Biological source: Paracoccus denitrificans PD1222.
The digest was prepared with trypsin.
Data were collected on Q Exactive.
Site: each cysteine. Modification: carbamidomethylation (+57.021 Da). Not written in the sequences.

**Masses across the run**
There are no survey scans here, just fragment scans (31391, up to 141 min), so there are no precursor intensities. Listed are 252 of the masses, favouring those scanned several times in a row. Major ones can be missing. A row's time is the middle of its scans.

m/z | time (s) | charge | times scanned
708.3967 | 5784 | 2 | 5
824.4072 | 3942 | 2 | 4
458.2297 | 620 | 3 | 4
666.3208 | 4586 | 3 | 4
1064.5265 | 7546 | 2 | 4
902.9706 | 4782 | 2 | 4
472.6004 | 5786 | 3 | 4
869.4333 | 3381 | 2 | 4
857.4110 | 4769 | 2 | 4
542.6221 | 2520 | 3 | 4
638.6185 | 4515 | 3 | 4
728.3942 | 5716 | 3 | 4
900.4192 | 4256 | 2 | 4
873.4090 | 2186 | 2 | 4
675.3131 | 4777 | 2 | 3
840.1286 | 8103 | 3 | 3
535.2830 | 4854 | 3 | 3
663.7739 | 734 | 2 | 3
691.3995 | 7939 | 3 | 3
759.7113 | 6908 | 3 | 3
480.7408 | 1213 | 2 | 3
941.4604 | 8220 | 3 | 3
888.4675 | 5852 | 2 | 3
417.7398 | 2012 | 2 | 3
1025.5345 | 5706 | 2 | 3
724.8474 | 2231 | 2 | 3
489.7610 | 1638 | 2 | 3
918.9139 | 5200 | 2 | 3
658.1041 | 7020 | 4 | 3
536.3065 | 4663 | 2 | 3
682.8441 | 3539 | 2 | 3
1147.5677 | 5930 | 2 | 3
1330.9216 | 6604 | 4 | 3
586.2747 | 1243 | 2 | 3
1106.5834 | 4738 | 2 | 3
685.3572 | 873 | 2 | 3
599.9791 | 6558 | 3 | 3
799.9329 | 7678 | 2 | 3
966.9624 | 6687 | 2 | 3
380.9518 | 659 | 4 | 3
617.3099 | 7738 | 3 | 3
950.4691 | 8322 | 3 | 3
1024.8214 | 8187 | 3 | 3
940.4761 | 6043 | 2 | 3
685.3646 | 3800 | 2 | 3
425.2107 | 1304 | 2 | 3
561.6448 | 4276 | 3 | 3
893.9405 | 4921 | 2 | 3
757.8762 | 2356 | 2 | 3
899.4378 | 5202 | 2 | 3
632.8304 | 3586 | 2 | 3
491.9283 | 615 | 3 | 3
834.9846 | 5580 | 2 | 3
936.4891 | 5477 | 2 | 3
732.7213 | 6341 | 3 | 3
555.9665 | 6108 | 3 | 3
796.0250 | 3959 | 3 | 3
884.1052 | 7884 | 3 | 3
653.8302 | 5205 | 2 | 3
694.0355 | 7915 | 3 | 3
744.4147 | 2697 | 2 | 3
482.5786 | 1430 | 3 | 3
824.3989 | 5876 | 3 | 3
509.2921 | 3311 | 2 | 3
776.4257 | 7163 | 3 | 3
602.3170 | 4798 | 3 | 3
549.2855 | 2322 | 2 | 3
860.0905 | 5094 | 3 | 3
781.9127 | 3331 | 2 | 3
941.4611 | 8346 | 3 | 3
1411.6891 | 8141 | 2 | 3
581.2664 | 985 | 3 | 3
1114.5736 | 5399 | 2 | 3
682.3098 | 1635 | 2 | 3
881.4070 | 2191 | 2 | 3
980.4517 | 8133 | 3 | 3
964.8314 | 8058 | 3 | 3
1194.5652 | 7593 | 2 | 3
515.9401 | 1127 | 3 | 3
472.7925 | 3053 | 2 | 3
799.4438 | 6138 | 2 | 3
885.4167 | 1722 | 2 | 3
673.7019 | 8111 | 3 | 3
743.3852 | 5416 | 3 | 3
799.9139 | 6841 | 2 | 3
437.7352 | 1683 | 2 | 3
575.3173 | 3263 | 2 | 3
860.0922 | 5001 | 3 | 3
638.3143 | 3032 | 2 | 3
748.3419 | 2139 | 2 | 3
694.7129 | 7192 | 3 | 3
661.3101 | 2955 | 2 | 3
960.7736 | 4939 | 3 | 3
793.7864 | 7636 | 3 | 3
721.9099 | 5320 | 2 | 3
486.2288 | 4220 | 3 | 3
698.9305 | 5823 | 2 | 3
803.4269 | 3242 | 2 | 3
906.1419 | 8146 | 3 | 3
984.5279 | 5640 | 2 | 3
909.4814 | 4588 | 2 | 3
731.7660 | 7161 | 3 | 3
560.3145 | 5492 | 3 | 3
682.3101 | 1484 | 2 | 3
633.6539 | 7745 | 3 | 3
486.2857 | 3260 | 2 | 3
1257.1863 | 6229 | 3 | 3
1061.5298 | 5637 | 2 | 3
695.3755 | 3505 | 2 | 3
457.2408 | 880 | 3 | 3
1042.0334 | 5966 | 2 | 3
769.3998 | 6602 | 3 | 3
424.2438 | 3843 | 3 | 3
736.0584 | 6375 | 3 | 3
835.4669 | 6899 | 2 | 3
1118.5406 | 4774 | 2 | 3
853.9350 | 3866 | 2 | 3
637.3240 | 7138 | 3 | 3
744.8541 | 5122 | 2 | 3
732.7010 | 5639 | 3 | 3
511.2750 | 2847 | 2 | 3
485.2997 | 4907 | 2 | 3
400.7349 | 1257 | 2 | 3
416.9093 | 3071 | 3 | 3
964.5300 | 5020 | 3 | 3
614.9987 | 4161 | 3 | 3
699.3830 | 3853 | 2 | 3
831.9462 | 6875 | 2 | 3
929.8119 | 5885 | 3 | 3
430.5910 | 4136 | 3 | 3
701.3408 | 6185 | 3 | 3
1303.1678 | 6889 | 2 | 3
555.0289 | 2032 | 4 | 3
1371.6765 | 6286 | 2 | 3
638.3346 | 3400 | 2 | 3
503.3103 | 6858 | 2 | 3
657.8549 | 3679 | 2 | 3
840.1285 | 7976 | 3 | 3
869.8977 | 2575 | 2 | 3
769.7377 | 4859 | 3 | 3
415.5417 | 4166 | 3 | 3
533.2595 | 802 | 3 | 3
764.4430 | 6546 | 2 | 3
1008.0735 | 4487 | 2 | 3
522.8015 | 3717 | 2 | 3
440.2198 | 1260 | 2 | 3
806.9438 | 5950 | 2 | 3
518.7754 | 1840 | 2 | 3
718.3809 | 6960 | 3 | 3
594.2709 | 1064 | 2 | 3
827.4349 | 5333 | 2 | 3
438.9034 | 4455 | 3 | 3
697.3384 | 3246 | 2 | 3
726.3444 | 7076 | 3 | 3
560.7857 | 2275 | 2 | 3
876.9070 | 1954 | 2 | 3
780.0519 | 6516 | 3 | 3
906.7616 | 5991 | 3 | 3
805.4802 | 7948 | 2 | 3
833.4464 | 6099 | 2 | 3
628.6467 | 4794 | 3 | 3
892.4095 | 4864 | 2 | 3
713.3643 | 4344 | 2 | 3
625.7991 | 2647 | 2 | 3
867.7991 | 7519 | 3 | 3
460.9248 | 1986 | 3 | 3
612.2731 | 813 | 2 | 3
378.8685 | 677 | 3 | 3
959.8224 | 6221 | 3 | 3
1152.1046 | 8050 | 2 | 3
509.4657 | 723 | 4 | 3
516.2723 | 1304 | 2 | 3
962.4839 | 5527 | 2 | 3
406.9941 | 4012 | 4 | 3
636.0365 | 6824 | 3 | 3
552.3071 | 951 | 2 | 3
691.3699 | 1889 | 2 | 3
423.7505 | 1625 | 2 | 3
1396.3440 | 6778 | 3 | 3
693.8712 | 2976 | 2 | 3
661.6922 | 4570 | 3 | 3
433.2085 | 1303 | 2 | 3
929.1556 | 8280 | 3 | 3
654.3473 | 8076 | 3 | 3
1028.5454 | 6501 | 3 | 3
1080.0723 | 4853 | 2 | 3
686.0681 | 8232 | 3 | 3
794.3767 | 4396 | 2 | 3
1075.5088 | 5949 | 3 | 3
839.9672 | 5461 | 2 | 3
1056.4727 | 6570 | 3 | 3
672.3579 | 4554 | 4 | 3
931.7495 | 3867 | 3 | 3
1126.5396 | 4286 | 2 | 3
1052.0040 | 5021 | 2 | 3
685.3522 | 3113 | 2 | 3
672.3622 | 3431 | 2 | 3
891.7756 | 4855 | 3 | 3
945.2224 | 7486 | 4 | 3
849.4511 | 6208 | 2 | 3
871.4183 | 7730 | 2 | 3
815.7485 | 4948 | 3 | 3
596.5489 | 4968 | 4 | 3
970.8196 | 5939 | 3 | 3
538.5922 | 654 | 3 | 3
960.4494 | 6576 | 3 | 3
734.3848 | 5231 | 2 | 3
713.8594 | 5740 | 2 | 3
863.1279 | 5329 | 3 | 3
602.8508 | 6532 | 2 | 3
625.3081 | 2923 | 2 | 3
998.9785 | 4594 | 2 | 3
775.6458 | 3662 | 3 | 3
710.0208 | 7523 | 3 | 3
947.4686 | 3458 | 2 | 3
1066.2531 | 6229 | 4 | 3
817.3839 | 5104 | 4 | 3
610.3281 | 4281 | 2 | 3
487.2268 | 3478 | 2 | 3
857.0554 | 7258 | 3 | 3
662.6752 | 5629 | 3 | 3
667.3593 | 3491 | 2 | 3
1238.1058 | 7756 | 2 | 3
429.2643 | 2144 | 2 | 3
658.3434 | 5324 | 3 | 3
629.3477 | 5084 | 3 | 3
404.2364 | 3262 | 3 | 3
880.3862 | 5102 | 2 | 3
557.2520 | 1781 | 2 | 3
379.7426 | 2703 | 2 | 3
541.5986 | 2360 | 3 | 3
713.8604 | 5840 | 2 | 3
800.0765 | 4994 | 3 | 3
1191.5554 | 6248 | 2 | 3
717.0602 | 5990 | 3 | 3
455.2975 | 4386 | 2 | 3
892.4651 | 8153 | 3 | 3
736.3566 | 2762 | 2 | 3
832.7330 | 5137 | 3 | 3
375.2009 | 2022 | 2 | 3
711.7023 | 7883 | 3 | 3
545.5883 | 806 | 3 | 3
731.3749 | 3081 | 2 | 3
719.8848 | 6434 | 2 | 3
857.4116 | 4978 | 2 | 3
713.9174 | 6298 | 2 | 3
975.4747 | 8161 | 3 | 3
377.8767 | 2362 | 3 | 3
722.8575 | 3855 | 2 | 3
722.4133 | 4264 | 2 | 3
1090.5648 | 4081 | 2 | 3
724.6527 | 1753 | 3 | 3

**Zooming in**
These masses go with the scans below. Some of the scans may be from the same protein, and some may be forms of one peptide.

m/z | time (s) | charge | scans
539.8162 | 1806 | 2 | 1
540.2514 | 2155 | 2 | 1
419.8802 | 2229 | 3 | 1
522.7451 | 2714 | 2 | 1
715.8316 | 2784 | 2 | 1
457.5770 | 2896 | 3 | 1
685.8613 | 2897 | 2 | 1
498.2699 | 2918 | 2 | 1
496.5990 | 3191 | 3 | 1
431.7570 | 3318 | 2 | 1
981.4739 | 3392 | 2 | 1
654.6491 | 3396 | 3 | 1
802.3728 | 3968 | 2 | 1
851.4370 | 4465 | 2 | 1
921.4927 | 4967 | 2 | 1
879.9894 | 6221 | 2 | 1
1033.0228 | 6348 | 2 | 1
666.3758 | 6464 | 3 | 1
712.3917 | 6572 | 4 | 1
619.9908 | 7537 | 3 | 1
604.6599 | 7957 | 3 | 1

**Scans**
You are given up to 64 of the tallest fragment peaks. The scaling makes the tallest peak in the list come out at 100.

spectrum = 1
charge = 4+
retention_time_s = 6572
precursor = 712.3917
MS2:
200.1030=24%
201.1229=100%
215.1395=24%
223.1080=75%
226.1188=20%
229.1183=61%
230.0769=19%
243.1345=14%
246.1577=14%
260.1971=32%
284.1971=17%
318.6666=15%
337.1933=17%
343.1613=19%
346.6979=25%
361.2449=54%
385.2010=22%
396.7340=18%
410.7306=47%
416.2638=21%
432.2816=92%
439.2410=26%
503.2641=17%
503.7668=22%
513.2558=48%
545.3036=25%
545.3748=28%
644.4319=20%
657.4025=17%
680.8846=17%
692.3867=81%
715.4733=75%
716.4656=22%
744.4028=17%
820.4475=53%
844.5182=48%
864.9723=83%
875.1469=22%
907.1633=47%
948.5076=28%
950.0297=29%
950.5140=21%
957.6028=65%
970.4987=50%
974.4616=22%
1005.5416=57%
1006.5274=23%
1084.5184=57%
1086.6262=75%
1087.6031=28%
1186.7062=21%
What each peak is: 260.1971 = y2 +LK | 361.2449 = y3 +T | 432.2816 = y4 +A | 545.3748 = y5 +I | 644.4319 = y6 +V | 715.4733 = y7 +A | 844.5182 = y8 +E | 957.6028 = y9 +L | 1086.6262 = y10 +E | 657.4025 = y12 2+ +KV | 864.9723 = y16 2+ | 950.0297 = y18 2+ +GL | 226.1188 = b3 +AGP | 513.2558 = b5 +MR | 820.4475 = b8 +PPL | 410.7306 = b8 2+ | 948.5076 = b9 +Q | 1005.5416 = b10 +G | 503.2641 = b10 2+ | 201.1229 = internal VE-CO | 215.1395 = internal TL | 229.1183 = internal VE | 230.0769 = internal ND | 243.1345 = internal EL | 284.1971 = internal AVI | 343.1613 = internal LND | 385.2010 = internal PMR | 692.3867 = internal PMRPPL
Best candidate: AGPMRPPLQGLNDGEKVELEAVIATLK
ID confidence: 0.99
Source protein: Dihydrodipicolinate synthetase (Pden_4753, A1BBC0)

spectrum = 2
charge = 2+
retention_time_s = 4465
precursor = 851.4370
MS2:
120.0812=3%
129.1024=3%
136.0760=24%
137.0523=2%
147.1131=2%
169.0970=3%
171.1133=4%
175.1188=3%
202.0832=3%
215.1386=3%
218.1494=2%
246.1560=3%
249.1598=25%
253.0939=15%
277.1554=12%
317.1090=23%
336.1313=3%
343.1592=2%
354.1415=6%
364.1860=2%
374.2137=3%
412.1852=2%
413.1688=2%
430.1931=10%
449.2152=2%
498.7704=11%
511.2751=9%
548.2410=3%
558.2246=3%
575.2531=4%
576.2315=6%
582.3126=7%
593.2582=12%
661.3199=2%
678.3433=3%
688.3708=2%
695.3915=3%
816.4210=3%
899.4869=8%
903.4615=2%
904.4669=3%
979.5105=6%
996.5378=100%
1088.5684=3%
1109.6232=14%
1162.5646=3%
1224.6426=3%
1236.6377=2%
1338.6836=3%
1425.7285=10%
What each peak is: 175.1188 = y1 +R | 246.1560 = y2 +A | 374.2137 = y3 +Q | 511.2751 = y4 +H | 582.3126 = y5 +A | 695.3915 = y6 +L | 899.4869 = y8 +GF | 996.5378 = y9 +P | 498.7704 = y9 2+ | 1109.6232 = y10 +L | 1224.6426 = y11 +D | 1338.6836 = y12 +N | 1425.7285 = y13 +S | 277.1554 = b2 +YL | 364.1860 = b3 +S | 593.2582 = b5 +ND | 979.5105 = y9-NH3 | 575.2531 = b5-H2O | 576.2315 = b5-NH3 | 249.1598 = a2 | 202.0832 = internal SN | 317.1090 = internal SND | 343.1592 = internal NDL | 430.1931 = internal LSND | 120.0812 = imm. F | 136.0760 = imm. Y
Best candidate: YLSNDLPGFLAHQAR
ID confidence: 0.99
Source protein: Asparagine synthetase domain-containing protein (Pden_3554, A1B7Y0)

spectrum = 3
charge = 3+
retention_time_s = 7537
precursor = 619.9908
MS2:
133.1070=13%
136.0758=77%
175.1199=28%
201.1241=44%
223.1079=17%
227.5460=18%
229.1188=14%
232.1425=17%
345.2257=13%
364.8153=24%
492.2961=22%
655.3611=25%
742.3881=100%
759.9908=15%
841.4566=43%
What each peak is: 175.1199 = y1 +R | 232.1425 = y2 +G | 345.2257 = y3 +L | 492.2961 = y4 +F | 655.3611 = y5 +Y | 742.3881 = y6 +S | 841.4566 = y7 +V | 201.1241 = b2 +IS | 136.0758 = imm. Y
Best candidate: ISYAPMSGPLVSYFLGR
ID confidence: 0.99
Source protein: Asparagine synthetase domain-containing protein (Pden_3554, A1B7Y0)

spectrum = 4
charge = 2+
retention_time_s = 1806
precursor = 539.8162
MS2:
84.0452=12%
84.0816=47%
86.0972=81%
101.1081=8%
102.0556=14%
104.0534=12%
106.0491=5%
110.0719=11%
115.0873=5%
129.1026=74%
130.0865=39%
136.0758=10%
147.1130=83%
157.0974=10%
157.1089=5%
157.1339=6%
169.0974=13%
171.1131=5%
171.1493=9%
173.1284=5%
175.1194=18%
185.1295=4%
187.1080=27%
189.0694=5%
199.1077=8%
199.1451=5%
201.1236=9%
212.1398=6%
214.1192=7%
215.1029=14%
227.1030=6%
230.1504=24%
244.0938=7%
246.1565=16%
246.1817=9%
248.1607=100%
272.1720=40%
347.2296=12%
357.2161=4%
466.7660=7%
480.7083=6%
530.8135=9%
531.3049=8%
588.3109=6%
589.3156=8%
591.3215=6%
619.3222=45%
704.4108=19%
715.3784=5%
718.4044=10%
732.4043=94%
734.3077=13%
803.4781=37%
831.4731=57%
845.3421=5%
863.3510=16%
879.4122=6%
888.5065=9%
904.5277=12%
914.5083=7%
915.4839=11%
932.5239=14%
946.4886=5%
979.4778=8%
What each peak is: 147.1130 = y1 +K | 248.1607 = y2 +T | 347.2296 = y3 +V | 619.3222 = b5 | 732.4043 = b6 +L | 831.4731 = b7 +V | 932.5239 = b8 +T | 466.7660 = b8 2+ | 129.1026 = y1-H2O | 130.0865 = y1-NH3 | 230.1504 = y2-H2O | 715.3784 = b6-NH3 | 914.5083 = b8-H2O | 591.3215 = a5 | 704.4108 = a6 | 803.4781 = a7 | 904.5277 = a8 | 530.8135 = parent-H2O 2+ | 531.3049 = parent-NH3 2+ | 157.1339 = internal AL-CO | 173.1284 = internal VT-CO | 185.1295 = internal AL | 201.1236 = internal VT | 84.0452 = imm. E-H2O | 84.0816 = imm. K-NH3 | 86.0972 = imm. L/I | 101.1081 = imm. K | 102.0556 = imm. E | 136.0758 = imm. Y
Best candidate: REVYALVTK
ID confidence: 0.99
Source protein: Asparagine synthetase domain-containing protein (Pden_3554, A1B7Y0)

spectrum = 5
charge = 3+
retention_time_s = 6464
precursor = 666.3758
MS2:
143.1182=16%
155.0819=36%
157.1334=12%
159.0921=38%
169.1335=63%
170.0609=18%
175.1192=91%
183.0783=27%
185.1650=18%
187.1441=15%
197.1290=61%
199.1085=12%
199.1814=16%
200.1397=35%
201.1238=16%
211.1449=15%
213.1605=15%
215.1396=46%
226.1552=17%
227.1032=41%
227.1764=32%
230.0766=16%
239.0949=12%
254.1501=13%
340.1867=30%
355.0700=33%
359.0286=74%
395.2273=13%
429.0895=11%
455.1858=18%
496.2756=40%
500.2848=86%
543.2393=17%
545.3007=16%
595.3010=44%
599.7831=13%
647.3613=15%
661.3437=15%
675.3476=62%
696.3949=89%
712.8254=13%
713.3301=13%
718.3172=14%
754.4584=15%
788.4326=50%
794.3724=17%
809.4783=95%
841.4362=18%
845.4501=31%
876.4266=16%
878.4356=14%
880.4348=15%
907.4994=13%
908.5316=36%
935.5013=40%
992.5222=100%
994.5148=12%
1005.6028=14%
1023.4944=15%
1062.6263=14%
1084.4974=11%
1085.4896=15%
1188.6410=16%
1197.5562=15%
What each peak is: 395.2273 = y3 +TFK | 496.2756 = y4 +T | 696.3949 = y6 +TV | 809.4783 = y7 +L | 1005.6028 = y9 +PV | 1062.6263 = y10 +G | 675.3476 = b5 | 788.4326 = b6 +I | 935.5013 = b7 +F | 992.5222 = b8 +G | 545.3007 = b9 2+ +P | 1188.6410 = b10 +V | 340.1867 = y6-NH3 2+ | 907.4994 = a7 | 254.1501 = internal GPV
Best candidate: IFREEIFGPVLTVTTFK
ID confidence: 0.99
Source protein: Aldehyde dehydrogenase (NAD(+)) (Pden_1051, A1B0W8)

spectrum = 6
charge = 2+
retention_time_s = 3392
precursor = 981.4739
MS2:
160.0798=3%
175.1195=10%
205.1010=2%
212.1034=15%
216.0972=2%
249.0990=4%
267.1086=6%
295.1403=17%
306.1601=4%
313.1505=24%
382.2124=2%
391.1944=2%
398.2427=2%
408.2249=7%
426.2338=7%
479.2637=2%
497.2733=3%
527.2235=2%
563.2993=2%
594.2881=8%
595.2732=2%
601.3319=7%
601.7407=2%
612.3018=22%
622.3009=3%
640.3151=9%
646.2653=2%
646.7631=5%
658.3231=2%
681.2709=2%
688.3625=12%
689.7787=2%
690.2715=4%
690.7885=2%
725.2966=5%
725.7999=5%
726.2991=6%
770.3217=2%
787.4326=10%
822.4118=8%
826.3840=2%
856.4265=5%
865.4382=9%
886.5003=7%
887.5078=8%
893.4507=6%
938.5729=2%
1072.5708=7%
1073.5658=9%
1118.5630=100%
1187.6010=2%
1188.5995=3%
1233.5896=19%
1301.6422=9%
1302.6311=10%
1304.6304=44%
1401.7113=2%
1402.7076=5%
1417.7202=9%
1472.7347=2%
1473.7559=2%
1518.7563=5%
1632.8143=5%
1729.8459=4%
What each peak is: 175.1195 = y1 +R | 306.1601 = y2 +M | 563.2993 = y5 +SGI | 822.4118 = y8 +GTT | 893.4507 = y9 +A | 1118.5630 = y11 +PQ | 1233.5896 = y12 +D | 1304.6304 = y13 +A | 1417.7202 = y14 +I | 1518.7563 = y15 +T | 1632.8143 = y16 +N | 1729.8459 = y17 +P | 865.4382 = y17 2+ | 658.3231 = b6 | 856.4265 = y17-H2O 2+ | 527.2235 = b5-H2O | 640.3151 = b6-H2O | 826.3840 = b8-H2O | 205.1010 = a2 | 212.1034 = internal PN | 216.0972 = internal NT | 295.1403 = internal TPN-H2O | 313.1505 = internal TPN | 426.2338 = internal PNTI | 497.2733 = internal PNTIA | 612.3018 = internal PNTIAD
Best candidate: MTPNTIADPQAGTTSGIMR
ID confidence: 0.99
Source protein: Asparagine synthetase domain-containing protein (Pden_3554, A1B7Y0)

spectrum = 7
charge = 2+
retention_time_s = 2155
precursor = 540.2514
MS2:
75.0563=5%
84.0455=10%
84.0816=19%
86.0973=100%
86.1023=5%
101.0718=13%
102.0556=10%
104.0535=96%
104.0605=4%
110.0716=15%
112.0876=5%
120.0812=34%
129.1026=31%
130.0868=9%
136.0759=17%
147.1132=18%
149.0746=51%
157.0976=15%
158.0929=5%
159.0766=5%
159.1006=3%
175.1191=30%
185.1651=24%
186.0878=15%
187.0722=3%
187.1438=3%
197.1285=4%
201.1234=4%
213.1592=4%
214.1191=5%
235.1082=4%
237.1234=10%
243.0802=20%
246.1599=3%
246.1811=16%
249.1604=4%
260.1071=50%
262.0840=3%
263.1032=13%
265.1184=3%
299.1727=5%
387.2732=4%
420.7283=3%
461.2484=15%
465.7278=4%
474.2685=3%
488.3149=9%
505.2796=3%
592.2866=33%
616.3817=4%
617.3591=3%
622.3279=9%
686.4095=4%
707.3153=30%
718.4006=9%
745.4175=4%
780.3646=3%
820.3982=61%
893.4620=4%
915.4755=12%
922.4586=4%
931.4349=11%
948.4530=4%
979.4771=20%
What each peak is: 175.1191 = y1 +R | 461.2484 = y4 +ANT | 592.2866 = y5 +M | 707.3153 = y6 +D | 820.3982 = y7 +L | 948.4530 = y8 +Q | 260.1071 = b2 +MQ | 158.0929 = y1-NH3 | 931.4349 = y8-NH3 | 465.7278 = y8-H2O 2+ | 243.0802 = b2-NH3 | 186.0878 = internal AN | 84.0455 = imm. Q-NH3 | 86.0973 = imm. L/I | 101.0718 = imm. Q | 104.0535 = imm. M | 112.0876 = imm. R-NH3
Best candidate: MQLDMANTR
ID confidence: 0.99
Source protein: Asparagine synthetase domain-containing protein (Pden_3554, A1B7Y0)

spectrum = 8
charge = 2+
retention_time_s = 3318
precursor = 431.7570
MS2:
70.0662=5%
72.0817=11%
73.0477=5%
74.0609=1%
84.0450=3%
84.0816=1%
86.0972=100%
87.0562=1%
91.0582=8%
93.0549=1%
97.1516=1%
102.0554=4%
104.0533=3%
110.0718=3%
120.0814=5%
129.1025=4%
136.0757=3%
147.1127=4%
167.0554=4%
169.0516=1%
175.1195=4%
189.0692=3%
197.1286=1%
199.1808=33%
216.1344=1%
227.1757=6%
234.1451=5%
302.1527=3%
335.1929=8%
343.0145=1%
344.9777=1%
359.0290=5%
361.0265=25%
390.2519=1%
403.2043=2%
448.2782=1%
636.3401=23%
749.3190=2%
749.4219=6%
What each peak is: 147.1127 = y1 +K | 234.1451 = y2 +S | 335.1929 = y3 +T | 448.2782 = y4 +L | 636.3401 = y6 +GM | 749.4219 = y7 +L | 227.1757 = b2 +LL | 129.1025 = y1-H2O | 216.1344 = y2-H2O | 199.1808 = a2 | 189.0692 = internal GM | 302.1527 = internal LGM | 403.2043 = internal GMLT | 74.0609 = imm. T | 84.0816 = imm. K-NH3 | 86.0972 = imm. L/I | 104.0533 = imm. M
Best candidate: LLGMLTSK
ID confidence: 0.99
Source protein: Asparagine synthetase domain-containing protein (Pden_3554, A1B7Y0)

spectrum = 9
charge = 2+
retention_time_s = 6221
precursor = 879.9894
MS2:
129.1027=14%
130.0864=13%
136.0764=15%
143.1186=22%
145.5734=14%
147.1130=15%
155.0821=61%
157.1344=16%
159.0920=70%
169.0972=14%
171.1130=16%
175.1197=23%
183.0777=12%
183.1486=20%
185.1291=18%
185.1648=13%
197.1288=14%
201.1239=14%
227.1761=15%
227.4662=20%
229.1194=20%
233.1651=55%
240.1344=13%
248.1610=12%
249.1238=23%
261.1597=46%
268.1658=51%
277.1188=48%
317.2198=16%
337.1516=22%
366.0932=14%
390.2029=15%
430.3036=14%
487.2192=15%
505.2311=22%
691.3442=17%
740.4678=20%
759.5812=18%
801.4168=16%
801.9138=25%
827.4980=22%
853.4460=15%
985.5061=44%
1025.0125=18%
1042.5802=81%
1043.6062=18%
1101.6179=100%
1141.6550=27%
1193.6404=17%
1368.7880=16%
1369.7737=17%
What each peak is: 147.1130 = y1 +K | 317.2198 = y3 +GI | 430.3036 = y4 +I | 740.4678 = y7 +PNV | 827.4980 = y8 +S | 1042.5802 = y10 +SQ | 1141.6550 = y11 +V | 1369.7737 = y13 +DI | 277.1188 = b2 +EF | 390.2029 = b3 +L | 505.2311 = b4 +D | 129.1027 = y1-H2O | 130.0864 = y1-NH3 | 487.2192 = b4-H2O | 249.1238 = a2
Best candidate: EFLDIVSQSPNVIGIK
ID confidence: 0.99
Source protein: Dihydrodipicolinate synthetase (Pden_4753, A1BBC0)

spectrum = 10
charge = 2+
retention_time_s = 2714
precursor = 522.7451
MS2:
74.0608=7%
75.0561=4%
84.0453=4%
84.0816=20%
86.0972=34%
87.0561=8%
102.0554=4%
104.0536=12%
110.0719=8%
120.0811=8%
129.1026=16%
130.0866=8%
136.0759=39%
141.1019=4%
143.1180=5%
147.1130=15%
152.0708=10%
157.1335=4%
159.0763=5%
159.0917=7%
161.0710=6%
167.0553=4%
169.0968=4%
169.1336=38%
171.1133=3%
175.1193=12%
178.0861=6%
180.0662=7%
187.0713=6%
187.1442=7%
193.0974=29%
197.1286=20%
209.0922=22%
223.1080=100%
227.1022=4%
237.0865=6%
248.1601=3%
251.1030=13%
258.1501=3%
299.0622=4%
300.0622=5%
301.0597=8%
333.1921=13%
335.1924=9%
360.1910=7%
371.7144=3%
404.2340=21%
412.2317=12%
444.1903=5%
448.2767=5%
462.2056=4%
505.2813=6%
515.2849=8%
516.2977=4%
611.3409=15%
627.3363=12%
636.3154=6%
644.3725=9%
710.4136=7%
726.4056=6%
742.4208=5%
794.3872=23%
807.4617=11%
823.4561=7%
What each peak is: 147.1130 = y1 +K | 333.1921 = y2 +W | 404.2340 = y3 +A | 505.2813 = y4 +T | 636.3154 = y5 +M | 794.3872 = y7 +SA | 251.1030 = b2 +SY | 129.1026 = y1-H2O | 130.0866 = y1-NH3 | 223.1080 = a2 | 74.0608 = imm. T | 84.0816 = imm. K-NH3 | 104.0536 = imm. M | 136.0759 = imm. Y | 159.0917 = imm. W
Best candidate: SYSAMTAWK
ID confidence: 0.99
Source protein: Asparagine synthetase domain-containing protein (Pden_3554, A1B7Y0)

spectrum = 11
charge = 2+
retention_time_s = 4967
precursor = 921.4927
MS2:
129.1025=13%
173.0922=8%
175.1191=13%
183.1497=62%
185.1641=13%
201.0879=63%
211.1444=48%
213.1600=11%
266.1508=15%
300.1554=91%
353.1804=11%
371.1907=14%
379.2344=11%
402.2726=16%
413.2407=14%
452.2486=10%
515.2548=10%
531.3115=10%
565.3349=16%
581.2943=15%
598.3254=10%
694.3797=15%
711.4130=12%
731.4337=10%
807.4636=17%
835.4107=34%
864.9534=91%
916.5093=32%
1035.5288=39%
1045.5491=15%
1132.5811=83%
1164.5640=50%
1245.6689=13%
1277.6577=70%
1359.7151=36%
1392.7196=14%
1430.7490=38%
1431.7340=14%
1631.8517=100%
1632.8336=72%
What each peak is: 175.1191 = y1 +R | 835.4107 = y8 | 1035.5288 = y10 +IS | 1164.5640 = y11 +E | 1277.6577 = y12 +L | 1631.8517 = y16 | 864.9534 = y17 2+ +P | 211.1444 = b2 +LP | 379.2344 = b4 +PA | 565.3349 = b6 +SV | 807.4636 = b8 +LE | 183.1497 = a2 | 185.1641 = internal VL-CO | 213.1600 = internal VL | 266.1508 = internal PPA | 353.1804 = internal PPAS | 452.2486 = internal PPASV
Best candidate: LPPASVLEISGGSVTVCR
ID confidence: 0.90
Source protein: Asparagine synthetase domain-containing protein (Pden_3554, A1B7Y0)
Apparently also in the isolation window: AEVIANLSEGQTVEGVVK (2+), giving 201.0879 = b2 | 300.1554 = b3 | 402.2726 = y4 | 413.2407 = b4 | 531.3115 = y5 | 731.4337 = y7 | 916.5093 = y9 | 1045.5491 = y10 | 1132.5811 = y11 | 1245.6689 = y12 | 1359.7151 = y13 | 1430.7490 = y14

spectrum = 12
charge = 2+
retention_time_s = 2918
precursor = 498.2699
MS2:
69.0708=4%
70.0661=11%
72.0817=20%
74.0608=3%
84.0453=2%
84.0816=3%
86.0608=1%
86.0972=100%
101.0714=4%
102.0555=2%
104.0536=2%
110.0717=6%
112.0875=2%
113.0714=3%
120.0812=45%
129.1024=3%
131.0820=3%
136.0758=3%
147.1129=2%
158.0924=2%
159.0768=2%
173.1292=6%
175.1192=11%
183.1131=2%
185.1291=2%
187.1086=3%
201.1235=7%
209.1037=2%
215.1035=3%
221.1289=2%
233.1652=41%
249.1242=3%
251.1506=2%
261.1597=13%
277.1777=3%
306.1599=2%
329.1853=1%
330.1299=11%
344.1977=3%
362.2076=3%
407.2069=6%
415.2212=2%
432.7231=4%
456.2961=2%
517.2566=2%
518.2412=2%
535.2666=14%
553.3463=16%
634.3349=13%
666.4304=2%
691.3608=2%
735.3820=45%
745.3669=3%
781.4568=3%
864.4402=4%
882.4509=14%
What each peak is: 175.1192 = y1 +R | 306.1599 = y2 +M | 407.2069 = y3 +T | 535.2666 = y4 +Q | 634.3349 = y5 +V | 735.3820 = y6 +T | 882.4509 = y7 +F | 261.1597 = b2 +IF | 362.2076 = b3 +T | 158.0924 = y1-NH3 | 517.2566 = y4-H2O | 518.2412 = y4-NH3 | 864.4402 = y7-H2O | 432.7231 = y7-H2O 2+ | 344.1977 = b3-H2O | 233.1652 = a2 | 173.1292 = internal TV-CO | 183.1131 = internal TV-H2O | 201.1235 = internal TV | 221.1289 = internal FT-CO | 249.1242 = internal FT | 72.0817 = imm. V | 74.0608 = imm. T | 84.0453 = imm. Q-NH3 | 86.0972 = imm. L/I | 101.0714 = imm. Q | 104.0536 = imm. M | 112.0875 = imm. R-NH3 | 120.0812 = imm. F
Best candidate: IFTVQTMR
ID confidence: 0.99
Source protein: Asparagine synthetase domain-containing protein (Pden_3554, A1B7Y0)

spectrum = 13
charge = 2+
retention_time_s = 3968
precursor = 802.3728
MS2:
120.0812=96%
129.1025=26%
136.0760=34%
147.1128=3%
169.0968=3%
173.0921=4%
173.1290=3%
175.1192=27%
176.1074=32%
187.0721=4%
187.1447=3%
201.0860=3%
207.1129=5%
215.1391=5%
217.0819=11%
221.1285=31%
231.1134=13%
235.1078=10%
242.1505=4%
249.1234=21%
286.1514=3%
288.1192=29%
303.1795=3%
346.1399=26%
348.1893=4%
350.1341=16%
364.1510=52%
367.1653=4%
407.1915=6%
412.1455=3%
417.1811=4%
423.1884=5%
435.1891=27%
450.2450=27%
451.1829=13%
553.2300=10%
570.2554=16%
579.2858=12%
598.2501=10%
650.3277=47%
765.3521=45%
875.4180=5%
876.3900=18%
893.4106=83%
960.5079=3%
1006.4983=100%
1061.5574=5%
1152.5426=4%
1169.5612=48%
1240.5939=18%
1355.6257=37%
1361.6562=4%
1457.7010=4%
What each peak is: 175.1192 = y1 +R | 303.1795 = y2 +Q | 450.2450 = y3 +F | 579.2858 = y4 +E | 650.3277 = y5 +A | 765.3521 = y6 +D | 893.4106 = y7 +Q | 1006.4983 = y8 +L | 1169.5612 = y9 +Y | 1240.5939 = y10 +A | 1355.6257 = y11 +D | 249.1234 = b2 +FT | 364.1510 = b3 +D | 435.1891 = b4 +A | 598.2501 = b5 +Y | 286.1514 = y2-NH3 | 876.3900 = y7-NH3 | 1152.5426 = y9-NH3 | 231.1134 = b2-H2O | 346.1399 = b3-H2O | 417.1811 = b4-H2O | 221.1285 = a2 | 407.1915 = a4 | 570.2554 = a5 | 173.0921 = internal AE-CO | 187.0721 = internal DA | 201.0860 = internal AE | 207.1129 = internal AY-CO | 217.0819 = internal TD | 235.1078 = internal AY | 242.1505 = internal LQ | 288.1192 = internal TDA | 348.1893 = internal AYL | 350.1341 = internal DAY | 451.1829 = internal TDAY | 120.0812 = imm. F | 136.0760 = imm. Y
Best candidate: FTDAYLQDAEFQR
ID confidence: 0.99
Source protein: Asparagine synthetase domain-containing protein (Pden_3554, A1B7Y0)

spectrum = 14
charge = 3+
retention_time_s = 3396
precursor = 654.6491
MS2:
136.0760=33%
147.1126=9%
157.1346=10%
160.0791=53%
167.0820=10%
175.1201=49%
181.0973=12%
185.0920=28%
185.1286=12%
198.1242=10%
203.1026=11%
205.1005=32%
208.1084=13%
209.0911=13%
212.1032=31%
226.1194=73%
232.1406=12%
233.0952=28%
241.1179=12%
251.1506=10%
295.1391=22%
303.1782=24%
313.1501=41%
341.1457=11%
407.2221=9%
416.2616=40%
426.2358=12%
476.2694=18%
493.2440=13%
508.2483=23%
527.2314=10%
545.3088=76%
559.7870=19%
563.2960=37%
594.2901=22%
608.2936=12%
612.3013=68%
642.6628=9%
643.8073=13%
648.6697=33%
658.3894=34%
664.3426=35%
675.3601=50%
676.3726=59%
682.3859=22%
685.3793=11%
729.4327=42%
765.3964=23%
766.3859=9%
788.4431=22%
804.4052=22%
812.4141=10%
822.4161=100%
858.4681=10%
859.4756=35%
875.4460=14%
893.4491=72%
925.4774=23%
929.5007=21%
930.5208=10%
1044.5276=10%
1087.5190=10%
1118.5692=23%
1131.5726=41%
The same neutral mass as scan 6, at another charge and at about the same time. Recurring here: scan 6's y1, y5, y8, y9 and y11.
What each peak is: 175.1201 = y1 +R | 476.2694 = y4 +GIM | 563.2960 = y5 +S | 664.3426 = y6 +T | 765.3964 = y7 +T | 822.4161 = y8 +G | 893.4491 = y9 +A | 1118.5692 = y11 +PQ | 559.7870 = y11 2+ | 233.0952 = b2 +MT | 804.4052 = y8-H2O | 875.4460 = y9-H2O | 608.2936 = y12-H2O 2+ | 643.8073 = y13-H2O 2+ | 527.2314 = b5-H2O | 205.1005 = a2 | 295.1391 = internal TPN-H2O | 313.1501 = internal TPN | 341.1457 = internal DPQ | 426.2358 = internal PNTI | 612.3013 = internal PNTIAD
Best candidate: MTPNTIADPQAGTTSGIMR
ID confidence: 0.90
Source protein: Asparagine synthetase domain-containing protein (Pden_3554, A1B7Y0)
Apparently also in the isolation window: QPINGIAHSDAEAIEIAGR (3+), giving 226.1194 = b2 | 232.1406 = y2 | 303.1782 = y3 | 416.2616 = y4 | 545.3088 = y5 | 658.3894 = y6 | 729.4327 = y7 | 858.4681 = y8 | 1131.5726 = y11

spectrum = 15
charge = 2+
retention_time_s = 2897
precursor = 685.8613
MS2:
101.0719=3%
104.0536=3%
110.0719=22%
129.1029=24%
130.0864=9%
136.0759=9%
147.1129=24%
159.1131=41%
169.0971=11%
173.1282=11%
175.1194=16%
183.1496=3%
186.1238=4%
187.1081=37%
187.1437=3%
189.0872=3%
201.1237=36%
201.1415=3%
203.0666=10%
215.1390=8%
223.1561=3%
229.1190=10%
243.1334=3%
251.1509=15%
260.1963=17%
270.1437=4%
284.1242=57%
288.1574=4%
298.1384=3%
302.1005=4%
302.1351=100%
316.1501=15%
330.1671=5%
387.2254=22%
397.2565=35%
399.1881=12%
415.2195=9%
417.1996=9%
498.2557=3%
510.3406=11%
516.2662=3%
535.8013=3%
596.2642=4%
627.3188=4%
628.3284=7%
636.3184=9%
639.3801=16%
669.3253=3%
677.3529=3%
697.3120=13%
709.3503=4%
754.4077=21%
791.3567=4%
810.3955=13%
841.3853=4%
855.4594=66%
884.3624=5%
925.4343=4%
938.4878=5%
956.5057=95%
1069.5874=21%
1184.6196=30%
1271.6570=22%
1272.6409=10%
What each peak is: 147.1129 = y1 +K | 260.1963 = y2 +L | 397.2565 = y3 +H | 510.3406 = y4 +L | 639.3801 = y5 +E | 754.4077 = y6 +D | 855.4594 = y7 +T | 956.5057 = y8 +T | 1069.5874 = y9 +L | 1184.6196 = y10 +D | 1271.6570 = y11 +S | 187.1081 = b2 +VS | 302.1351 = b3 +D | 415.2195 = b4 +L | 516.2662 = b5 +T | 129.1029 = y1-H2O | 130.0864 = y1-NH3 | 938.4878 = y8-H2O | 627.3188 = y11-H2O 2+ | 169.0971 = b2-H2O | 284.1242 = b3-H2O | 498.2557 = b5-H2O | 159.1131 = a2 | 387.2254 = a4 | 677.3529 = parent-NH3 2+ | 187.1437 = internal LT-CO | 201.1237 = internal DL-CO | 203.0666 = internal SD | 215.1390 = internal LT | 223.1561 = internal LH-CO | 229.1190 = internal DL | 243.1334 = internal EL | 251.1509 = internal LH | 298.1384 = internal SDL-H2O | 316.1501 = internal SDL | 330.1671 = internal DLT | 417.1996 = internal SDLT | 110.0719 = imm. H
Best candidate: VSDLTTDELHLK
ID confidence: 0.99
Source protein: Asparagine synthetase domain-containing protein (Pden_3554, A1B7Y0)

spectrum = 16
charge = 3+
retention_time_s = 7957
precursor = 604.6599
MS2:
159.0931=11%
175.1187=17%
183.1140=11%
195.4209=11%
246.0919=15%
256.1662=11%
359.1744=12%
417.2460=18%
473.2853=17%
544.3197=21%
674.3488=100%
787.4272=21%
What each peak is: 175.1187 = y1 +R | 417.2460 = y3 +LE | 674.3488 = y6 +AAD | 787.4272 = y7 +I | 256.1662 = b3 +AAI | 159.0931 = imm. W
Best candidate: AAILNAWGDLIAADLER
ID confidence: 0.90
Source protein: Aldehyde dehydrogenase (NAD(+)) (Pden_1051, A1B0W8)

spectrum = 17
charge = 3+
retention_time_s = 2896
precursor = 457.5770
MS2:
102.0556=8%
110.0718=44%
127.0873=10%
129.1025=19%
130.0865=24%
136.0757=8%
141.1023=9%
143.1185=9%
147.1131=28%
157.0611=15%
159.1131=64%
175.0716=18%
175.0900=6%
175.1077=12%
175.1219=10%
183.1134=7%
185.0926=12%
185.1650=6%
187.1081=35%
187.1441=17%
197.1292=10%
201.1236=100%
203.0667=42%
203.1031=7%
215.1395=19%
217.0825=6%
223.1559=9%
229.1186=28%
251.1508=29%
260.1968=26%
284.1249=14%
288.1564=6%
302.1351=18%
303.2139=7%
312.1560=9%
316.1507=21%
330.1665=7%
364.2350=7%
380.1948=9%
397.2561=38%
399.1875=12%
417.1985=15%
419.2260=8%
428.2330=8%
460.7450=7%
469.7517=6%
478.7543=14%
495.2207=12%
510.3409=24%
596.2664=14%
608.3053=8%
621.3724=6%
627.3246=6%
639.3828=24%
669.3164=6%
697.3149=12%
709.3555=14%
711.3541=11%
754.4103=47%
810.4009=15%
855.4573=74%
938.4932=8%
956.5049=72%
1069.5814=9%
Same neutral mass as scan 15, at another charge and at about the same time. The peaks in common include scan 15's y2, y3, y4, y5, y6, y7, y8 and y9.
What each peak is: 147.1131 = y1 +K | 260.1968 = y2 +L | 397.2561 = y3 +H | 510.3409 = y4 +L | 639.3828 = y5 +E | 754.4103 = y6 +D | 855.4573 = y7 +T | 428.2330 = y7 2+ | 956.5049 = y8 +T | 478.7543 = y8 2+ | 1069.5814 = y9 +L | 187.1081 = b2 +VS | 302.1351 = b3 +D | 129.1025 = y1-H2O | 130.0865 = y1-NH3 | 621.3724 = y5-H2O | 419.2260 = y7-H2O 2+ | 938.4932 = y8-H2O | 469.7517 = y8-H2O 2+ | 627.3246 = y11-H2O 2+ | 284.1249 = b3-H2O | 159.1131 = a2 | 175.0716 = internal SD-CO | 175.1077 = internal TT-CO | 185.0926 = internal TT-H2O | 187.1441 = internal LT-CO | 197.1292 = internal LT-H2O | 201.1236 = internal DL-CO | 203.0667 = internal SD | 203.1031 = internal TT | 215.1395 = internal LT | 217.0825 = internal TD | 223.1559 = internal LH-CO | 229.1186 = internal DL | 251.1508 = internal LH | 312.1560 = internal DLT-H2O | 316.1507 = internal SDL | 330.1665 = internal DLT | 364.2350 = internal LHL | 380.1948 = internal ELH | 417.1985 = internal SDLT | 495.2207 = internal DELH | 102.0556 = imm. E | 110.0718 = imm. H
Best candidate: VSDLTTDELHLK
ID confidence: 0.99
Source protein: Asparagine synthetase domain-containing protein (Pden_3554, A1B7Y0)

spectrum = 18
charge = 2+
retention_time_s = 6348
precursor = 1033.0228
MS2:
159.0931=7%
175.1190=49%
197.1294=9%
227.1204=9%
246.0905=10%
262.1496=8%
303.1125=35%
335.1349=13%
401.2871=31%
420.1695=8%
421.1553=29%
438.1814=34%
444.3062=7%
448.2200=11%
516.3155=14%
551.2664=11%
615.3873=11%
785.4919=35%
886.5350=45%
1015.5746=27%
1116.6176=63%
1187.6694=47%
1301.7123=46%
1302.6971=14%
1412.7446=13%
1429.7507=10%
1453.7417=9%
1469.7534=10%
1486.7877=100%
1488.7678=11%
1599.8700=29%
What each peak is: 175.1190 = y1 +R | 401.2871 = y3 +LL | 516.3155 = y4 +D | 615.3873 = y5 +V | 785.4919 = y7 +GL | 886.5350 = y8 +T | 1015.5746 = y9 +E | 1116.6176 = y10 +T | 1187.6694 = y11 +A | 1301.7123 = y12 +N | 1429.7507 = y13 +Q | 1486.7877 = y14 +G | 1599.8700 = y15 +L | 246.0905 = b2 +MN | 303.1125 = b3 +G | 1412.7446 = y13-NH3 | 1469.7534 = y14-NH3 | 335.1349 = internal NGY | 448.2200 = internal NGYL
Best candidate: MNGYLGQNATETGLVDLLR
ID confidence: 0.99
Source protein: Asparagine synthetase domain-containing protein (Pden_3554, A1B7Y0)

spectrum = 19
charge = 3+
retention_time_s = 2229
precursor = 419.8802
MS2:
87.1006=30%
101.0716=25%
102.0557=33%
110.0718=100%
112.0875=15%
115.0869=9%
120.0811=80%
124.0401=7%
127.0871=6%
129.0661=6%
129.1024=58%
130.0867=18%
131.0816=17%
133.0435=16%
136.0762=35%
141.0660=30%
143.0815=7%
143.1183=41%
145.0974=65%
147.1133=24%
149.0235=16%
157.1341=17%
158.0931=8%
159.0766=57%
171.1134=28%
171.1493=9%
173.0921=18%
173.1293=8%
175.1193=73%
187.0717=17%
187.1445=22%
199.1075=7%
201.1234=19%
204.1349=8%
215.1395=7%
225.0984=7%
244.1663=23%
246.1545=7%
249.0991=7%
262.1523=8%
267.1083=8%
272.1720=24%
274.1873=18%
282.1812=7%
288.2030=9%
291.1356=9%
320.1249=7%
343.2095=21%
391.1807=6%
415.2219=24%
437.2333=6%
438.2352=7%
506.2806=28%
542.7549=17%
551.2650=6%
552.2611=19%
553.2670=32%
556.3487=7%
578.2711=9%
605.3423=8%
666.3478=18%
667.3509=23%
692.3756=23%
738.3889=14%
What each peak is: 175.1193 = y1 +R | 288.2030 = y2 +L | 506.2806 = y4 +SM | 605.3423 = y5 +V | 692.3756 = y6 +S | 415.2219 = y7 2+ +H | 187.0717 = b2 +GE | 158.0931 = y1-NH3 | 159.0766 = a2 | 102.0557 = imm. E | 110.0718 = imm. H | 112.0875 = imm. R-NH3
Best candidate: GEIEHSVSMLR
ID confidence: 0.99
Source protein: Aldehyde dehydrogenase (NAD(+)) (Pden_1051, A1B0W8)

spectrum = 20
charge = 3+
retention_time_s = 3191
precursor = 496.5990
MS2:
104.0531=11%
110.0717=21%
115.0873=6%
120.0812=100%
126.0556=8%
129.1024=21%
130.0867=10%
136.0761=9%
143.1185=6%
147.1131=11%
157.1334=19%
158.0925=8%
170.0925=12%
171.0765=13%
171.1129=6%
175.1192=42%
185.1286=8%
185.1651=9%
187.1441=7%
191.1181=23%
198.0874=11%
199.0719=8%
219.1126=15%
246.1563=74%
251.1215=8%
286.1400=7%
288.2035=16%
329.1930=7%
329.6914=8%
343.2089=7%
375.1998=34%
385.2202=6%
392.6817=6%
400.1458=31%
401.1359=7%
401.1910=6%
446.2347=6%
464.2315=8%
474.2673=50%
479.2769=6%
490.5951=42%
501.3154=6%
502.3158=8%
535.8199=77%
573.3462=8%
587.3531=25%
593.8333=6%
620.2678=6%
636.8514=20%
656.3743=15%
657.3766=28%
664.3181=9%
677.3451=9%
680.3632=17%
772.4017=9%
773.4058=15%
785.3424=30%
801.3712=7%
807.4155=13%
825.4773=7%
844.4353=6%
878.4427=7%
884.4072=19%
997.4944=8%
What each peak is: 175.1192 = y1 +R | 246.1563 = y2 +A | 375.1998 = y3 +E | 474.2673 = y4 +V | 587.3531 = y5 +L | 479.2769 = y8 2+ +RDV | 535.8199 = y9 2+ +L | 636.8514 = y11 2+ +SD | 680.3632 = y12 2+ +S | 158.0925 = y1-NH3 | 198.0874 = b2-H2O | 199.0719 = b2-NH3 | 400.1458 = b4-H2O | 401.1359 = b4-NH3 | 785.3424 = b7-NH3 | 392.6817 = b7-H2O 2+ | 884.4072 = b8-NH3 | 997.4944 = b9-NH3 | 490.5951 = parent-H2O 3+ | 385.2202 = internal DLR
Best candidate: QSSDLRDVLVEAR
ID confidence: 0.99
Source protein: Asparagine synthetase domain-containing protein (Pden_3554, A1B7Y0)

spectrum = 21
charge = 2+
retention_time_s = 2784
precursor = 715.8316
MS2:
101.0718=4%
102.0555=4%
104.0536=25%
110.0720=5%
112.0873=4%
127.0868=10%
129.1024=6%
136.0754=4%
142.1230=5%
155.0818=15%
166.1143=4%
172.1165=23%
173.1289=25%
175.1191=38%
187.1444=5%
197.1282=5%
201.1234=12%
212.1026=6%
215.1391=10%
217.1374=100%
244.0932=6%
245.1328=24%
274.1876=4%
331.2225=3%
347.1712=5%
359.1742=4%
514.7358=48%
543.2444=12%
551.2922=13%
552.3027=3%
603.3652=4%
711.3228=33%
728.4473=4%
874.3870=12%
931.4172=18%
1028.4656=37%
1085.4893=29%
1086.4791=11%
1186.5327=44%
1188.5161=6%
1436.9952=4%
What each peak is: 175.1191 = y1 +R | 274.1876 = y2 +V | 551.2922 = y5 +GGY | 711.3228 = y6 +C | 874.3870 = y7 +Y | 931.4172 = y8 +G | 1028.4656 = y9 +P | 514.7358 = y9 2+ | 1085.4893 = y10 +G | 543.2444 = y10 2+ | 1186.5327 = y11 +T | 245.1328 = b2 +MI | 217.1374 = a2 | 127.0868 = internal GP-CO | 155.0818 = internal GP | 187.1444 = internal IT-CO | 197.1282 = internal IT-H2O | 212.1026 = internal GPG | 215.1391 = internal IT | 104.0536 = imm. M | 112.0873 = imm. R-NH3 | 136.0754 = imm. Y
Best candidate: MITGPGYCGGYVR
ID confidence: 0.99
Source protein: Asparagine synthetase domain-containing protein (Pden_3554, A1B7Y0)

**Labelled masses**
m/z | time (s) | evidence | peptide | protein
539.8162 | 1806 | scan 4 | REVYALVTK | Asparagine synthetase domain-containing protein (A1B7Y0)
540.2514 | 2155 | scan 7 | MQLDMANTR | Asparagine synthetase domain-containing protein (A1B7Y0)
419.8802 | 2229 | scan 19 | GEIEHSVSMLR | Aldehyde dehydrogenase (NAD(+)) (A1B0W8)
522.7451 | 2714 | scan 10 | SYSAMTAWK | Asparagine synthetase domain-containing protein (A1B7Y0)
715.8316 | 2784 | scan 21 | MITGPGYCGGYVR | Asparagine synthetase domain-containing protein (A1B7Y0)
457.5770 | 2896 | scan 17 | VSDLTTDELHLK | Asparagine synthetase domain-containing protein (A1B7Y0)
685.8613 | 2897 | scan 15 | VSDLTTDELHLK | Asparagine synthetase domain-containing protein (A1B7Y0)
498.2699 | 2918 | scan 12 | IFTVQTMR | Asparagine synthetase domain-containing protein (A1B7Y0)
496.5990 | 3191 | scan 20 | QSSDLRDVLVEAR | Asparagine synthetase domain-containing protein (A1B7Y0)
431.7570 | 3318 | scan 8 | LLGMLTSK | Asparagine synthetase domain-containing protein (A1B7Y0)
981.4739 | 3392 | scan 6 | MTPNTIADPQAGTTSGIMR | Asparagine synthetase domain-containing protein (A1B7Y0)
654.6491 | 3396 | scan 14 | MTPNTIADPQAGTTSGIMR | Asparagine synthetase domain-containing protein (A1B7Y0)
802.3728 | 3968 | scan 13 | FTDAYLQDAEFQR | Asparagine synthetase domain-containing protein (A1B7Y0)
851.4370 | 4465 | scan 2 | YLSNDLPGFLAHQAR | Asparagine synthetase domain-containing protein (A1B7Y0)
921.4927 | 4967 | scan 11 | LPPASVLEISGGSVTVCR | Asparagine synthetase domain-containing protein (A1B7Y0)
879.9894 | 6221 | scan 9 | EFLDIVSQSPNVIGIK | Dihydrodipicolinate synthetase (A1BBC0)
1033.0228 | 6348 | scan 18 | MNGYLGQNATETGLVDLLR | Asparagine synthetase domain-containing protein (A1B7Y0)
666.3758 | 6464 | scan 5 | IFREEIFGPVLTVTTFK | Aldehyde dehydrogenase (NAD(+)) (A1B0W8)
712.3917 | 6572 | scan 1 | AGPMRPPLQGLNDGEKVELEAVIATLK | Dihydrodipicolinate synthetase (A1BBC0)
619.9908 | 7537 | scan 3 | ISYAPMSGPLVSYFLGR | Asparagine synthetase domain-containing protein (A1B7Y0)
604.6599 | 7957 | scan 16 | AAILNAWGDLIAADLER | Aldehyde dehydrogenase (NAD(+)) (A1B0W8)

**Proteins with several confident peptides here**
- Scans 1 and 9: 2 peptides of Dihydrodipicolinate synthetase (Pden_4753, A1BBC0). These scans cover residues 151-166 and 269-295 of its 305 residues.
- Scans 2, 3, 4, 6, 7, 8, 10, 11, 12, 13, 14, 15, 17, 18, 20 and 21: 14 peptides of Asparagine synthetase domain-containing protein (Pden_3554, A1B7Y0). These scans cover residues 51-65, 83-95, 152-169, 233-240, 283-291, 338-349, 360-372, 381-399, 433-451, 474-490, 502-510, 515-523, 538-550 and 561-568 of its 618 residues.
- Scans 5, 16 and 19: 3 peptides of Aldehyde dehydrogenase (NAD(+)) (Pden_1051, A1B0W8). These scans cover residues 70-86, 104-114 and 383-399 of its 494 residues.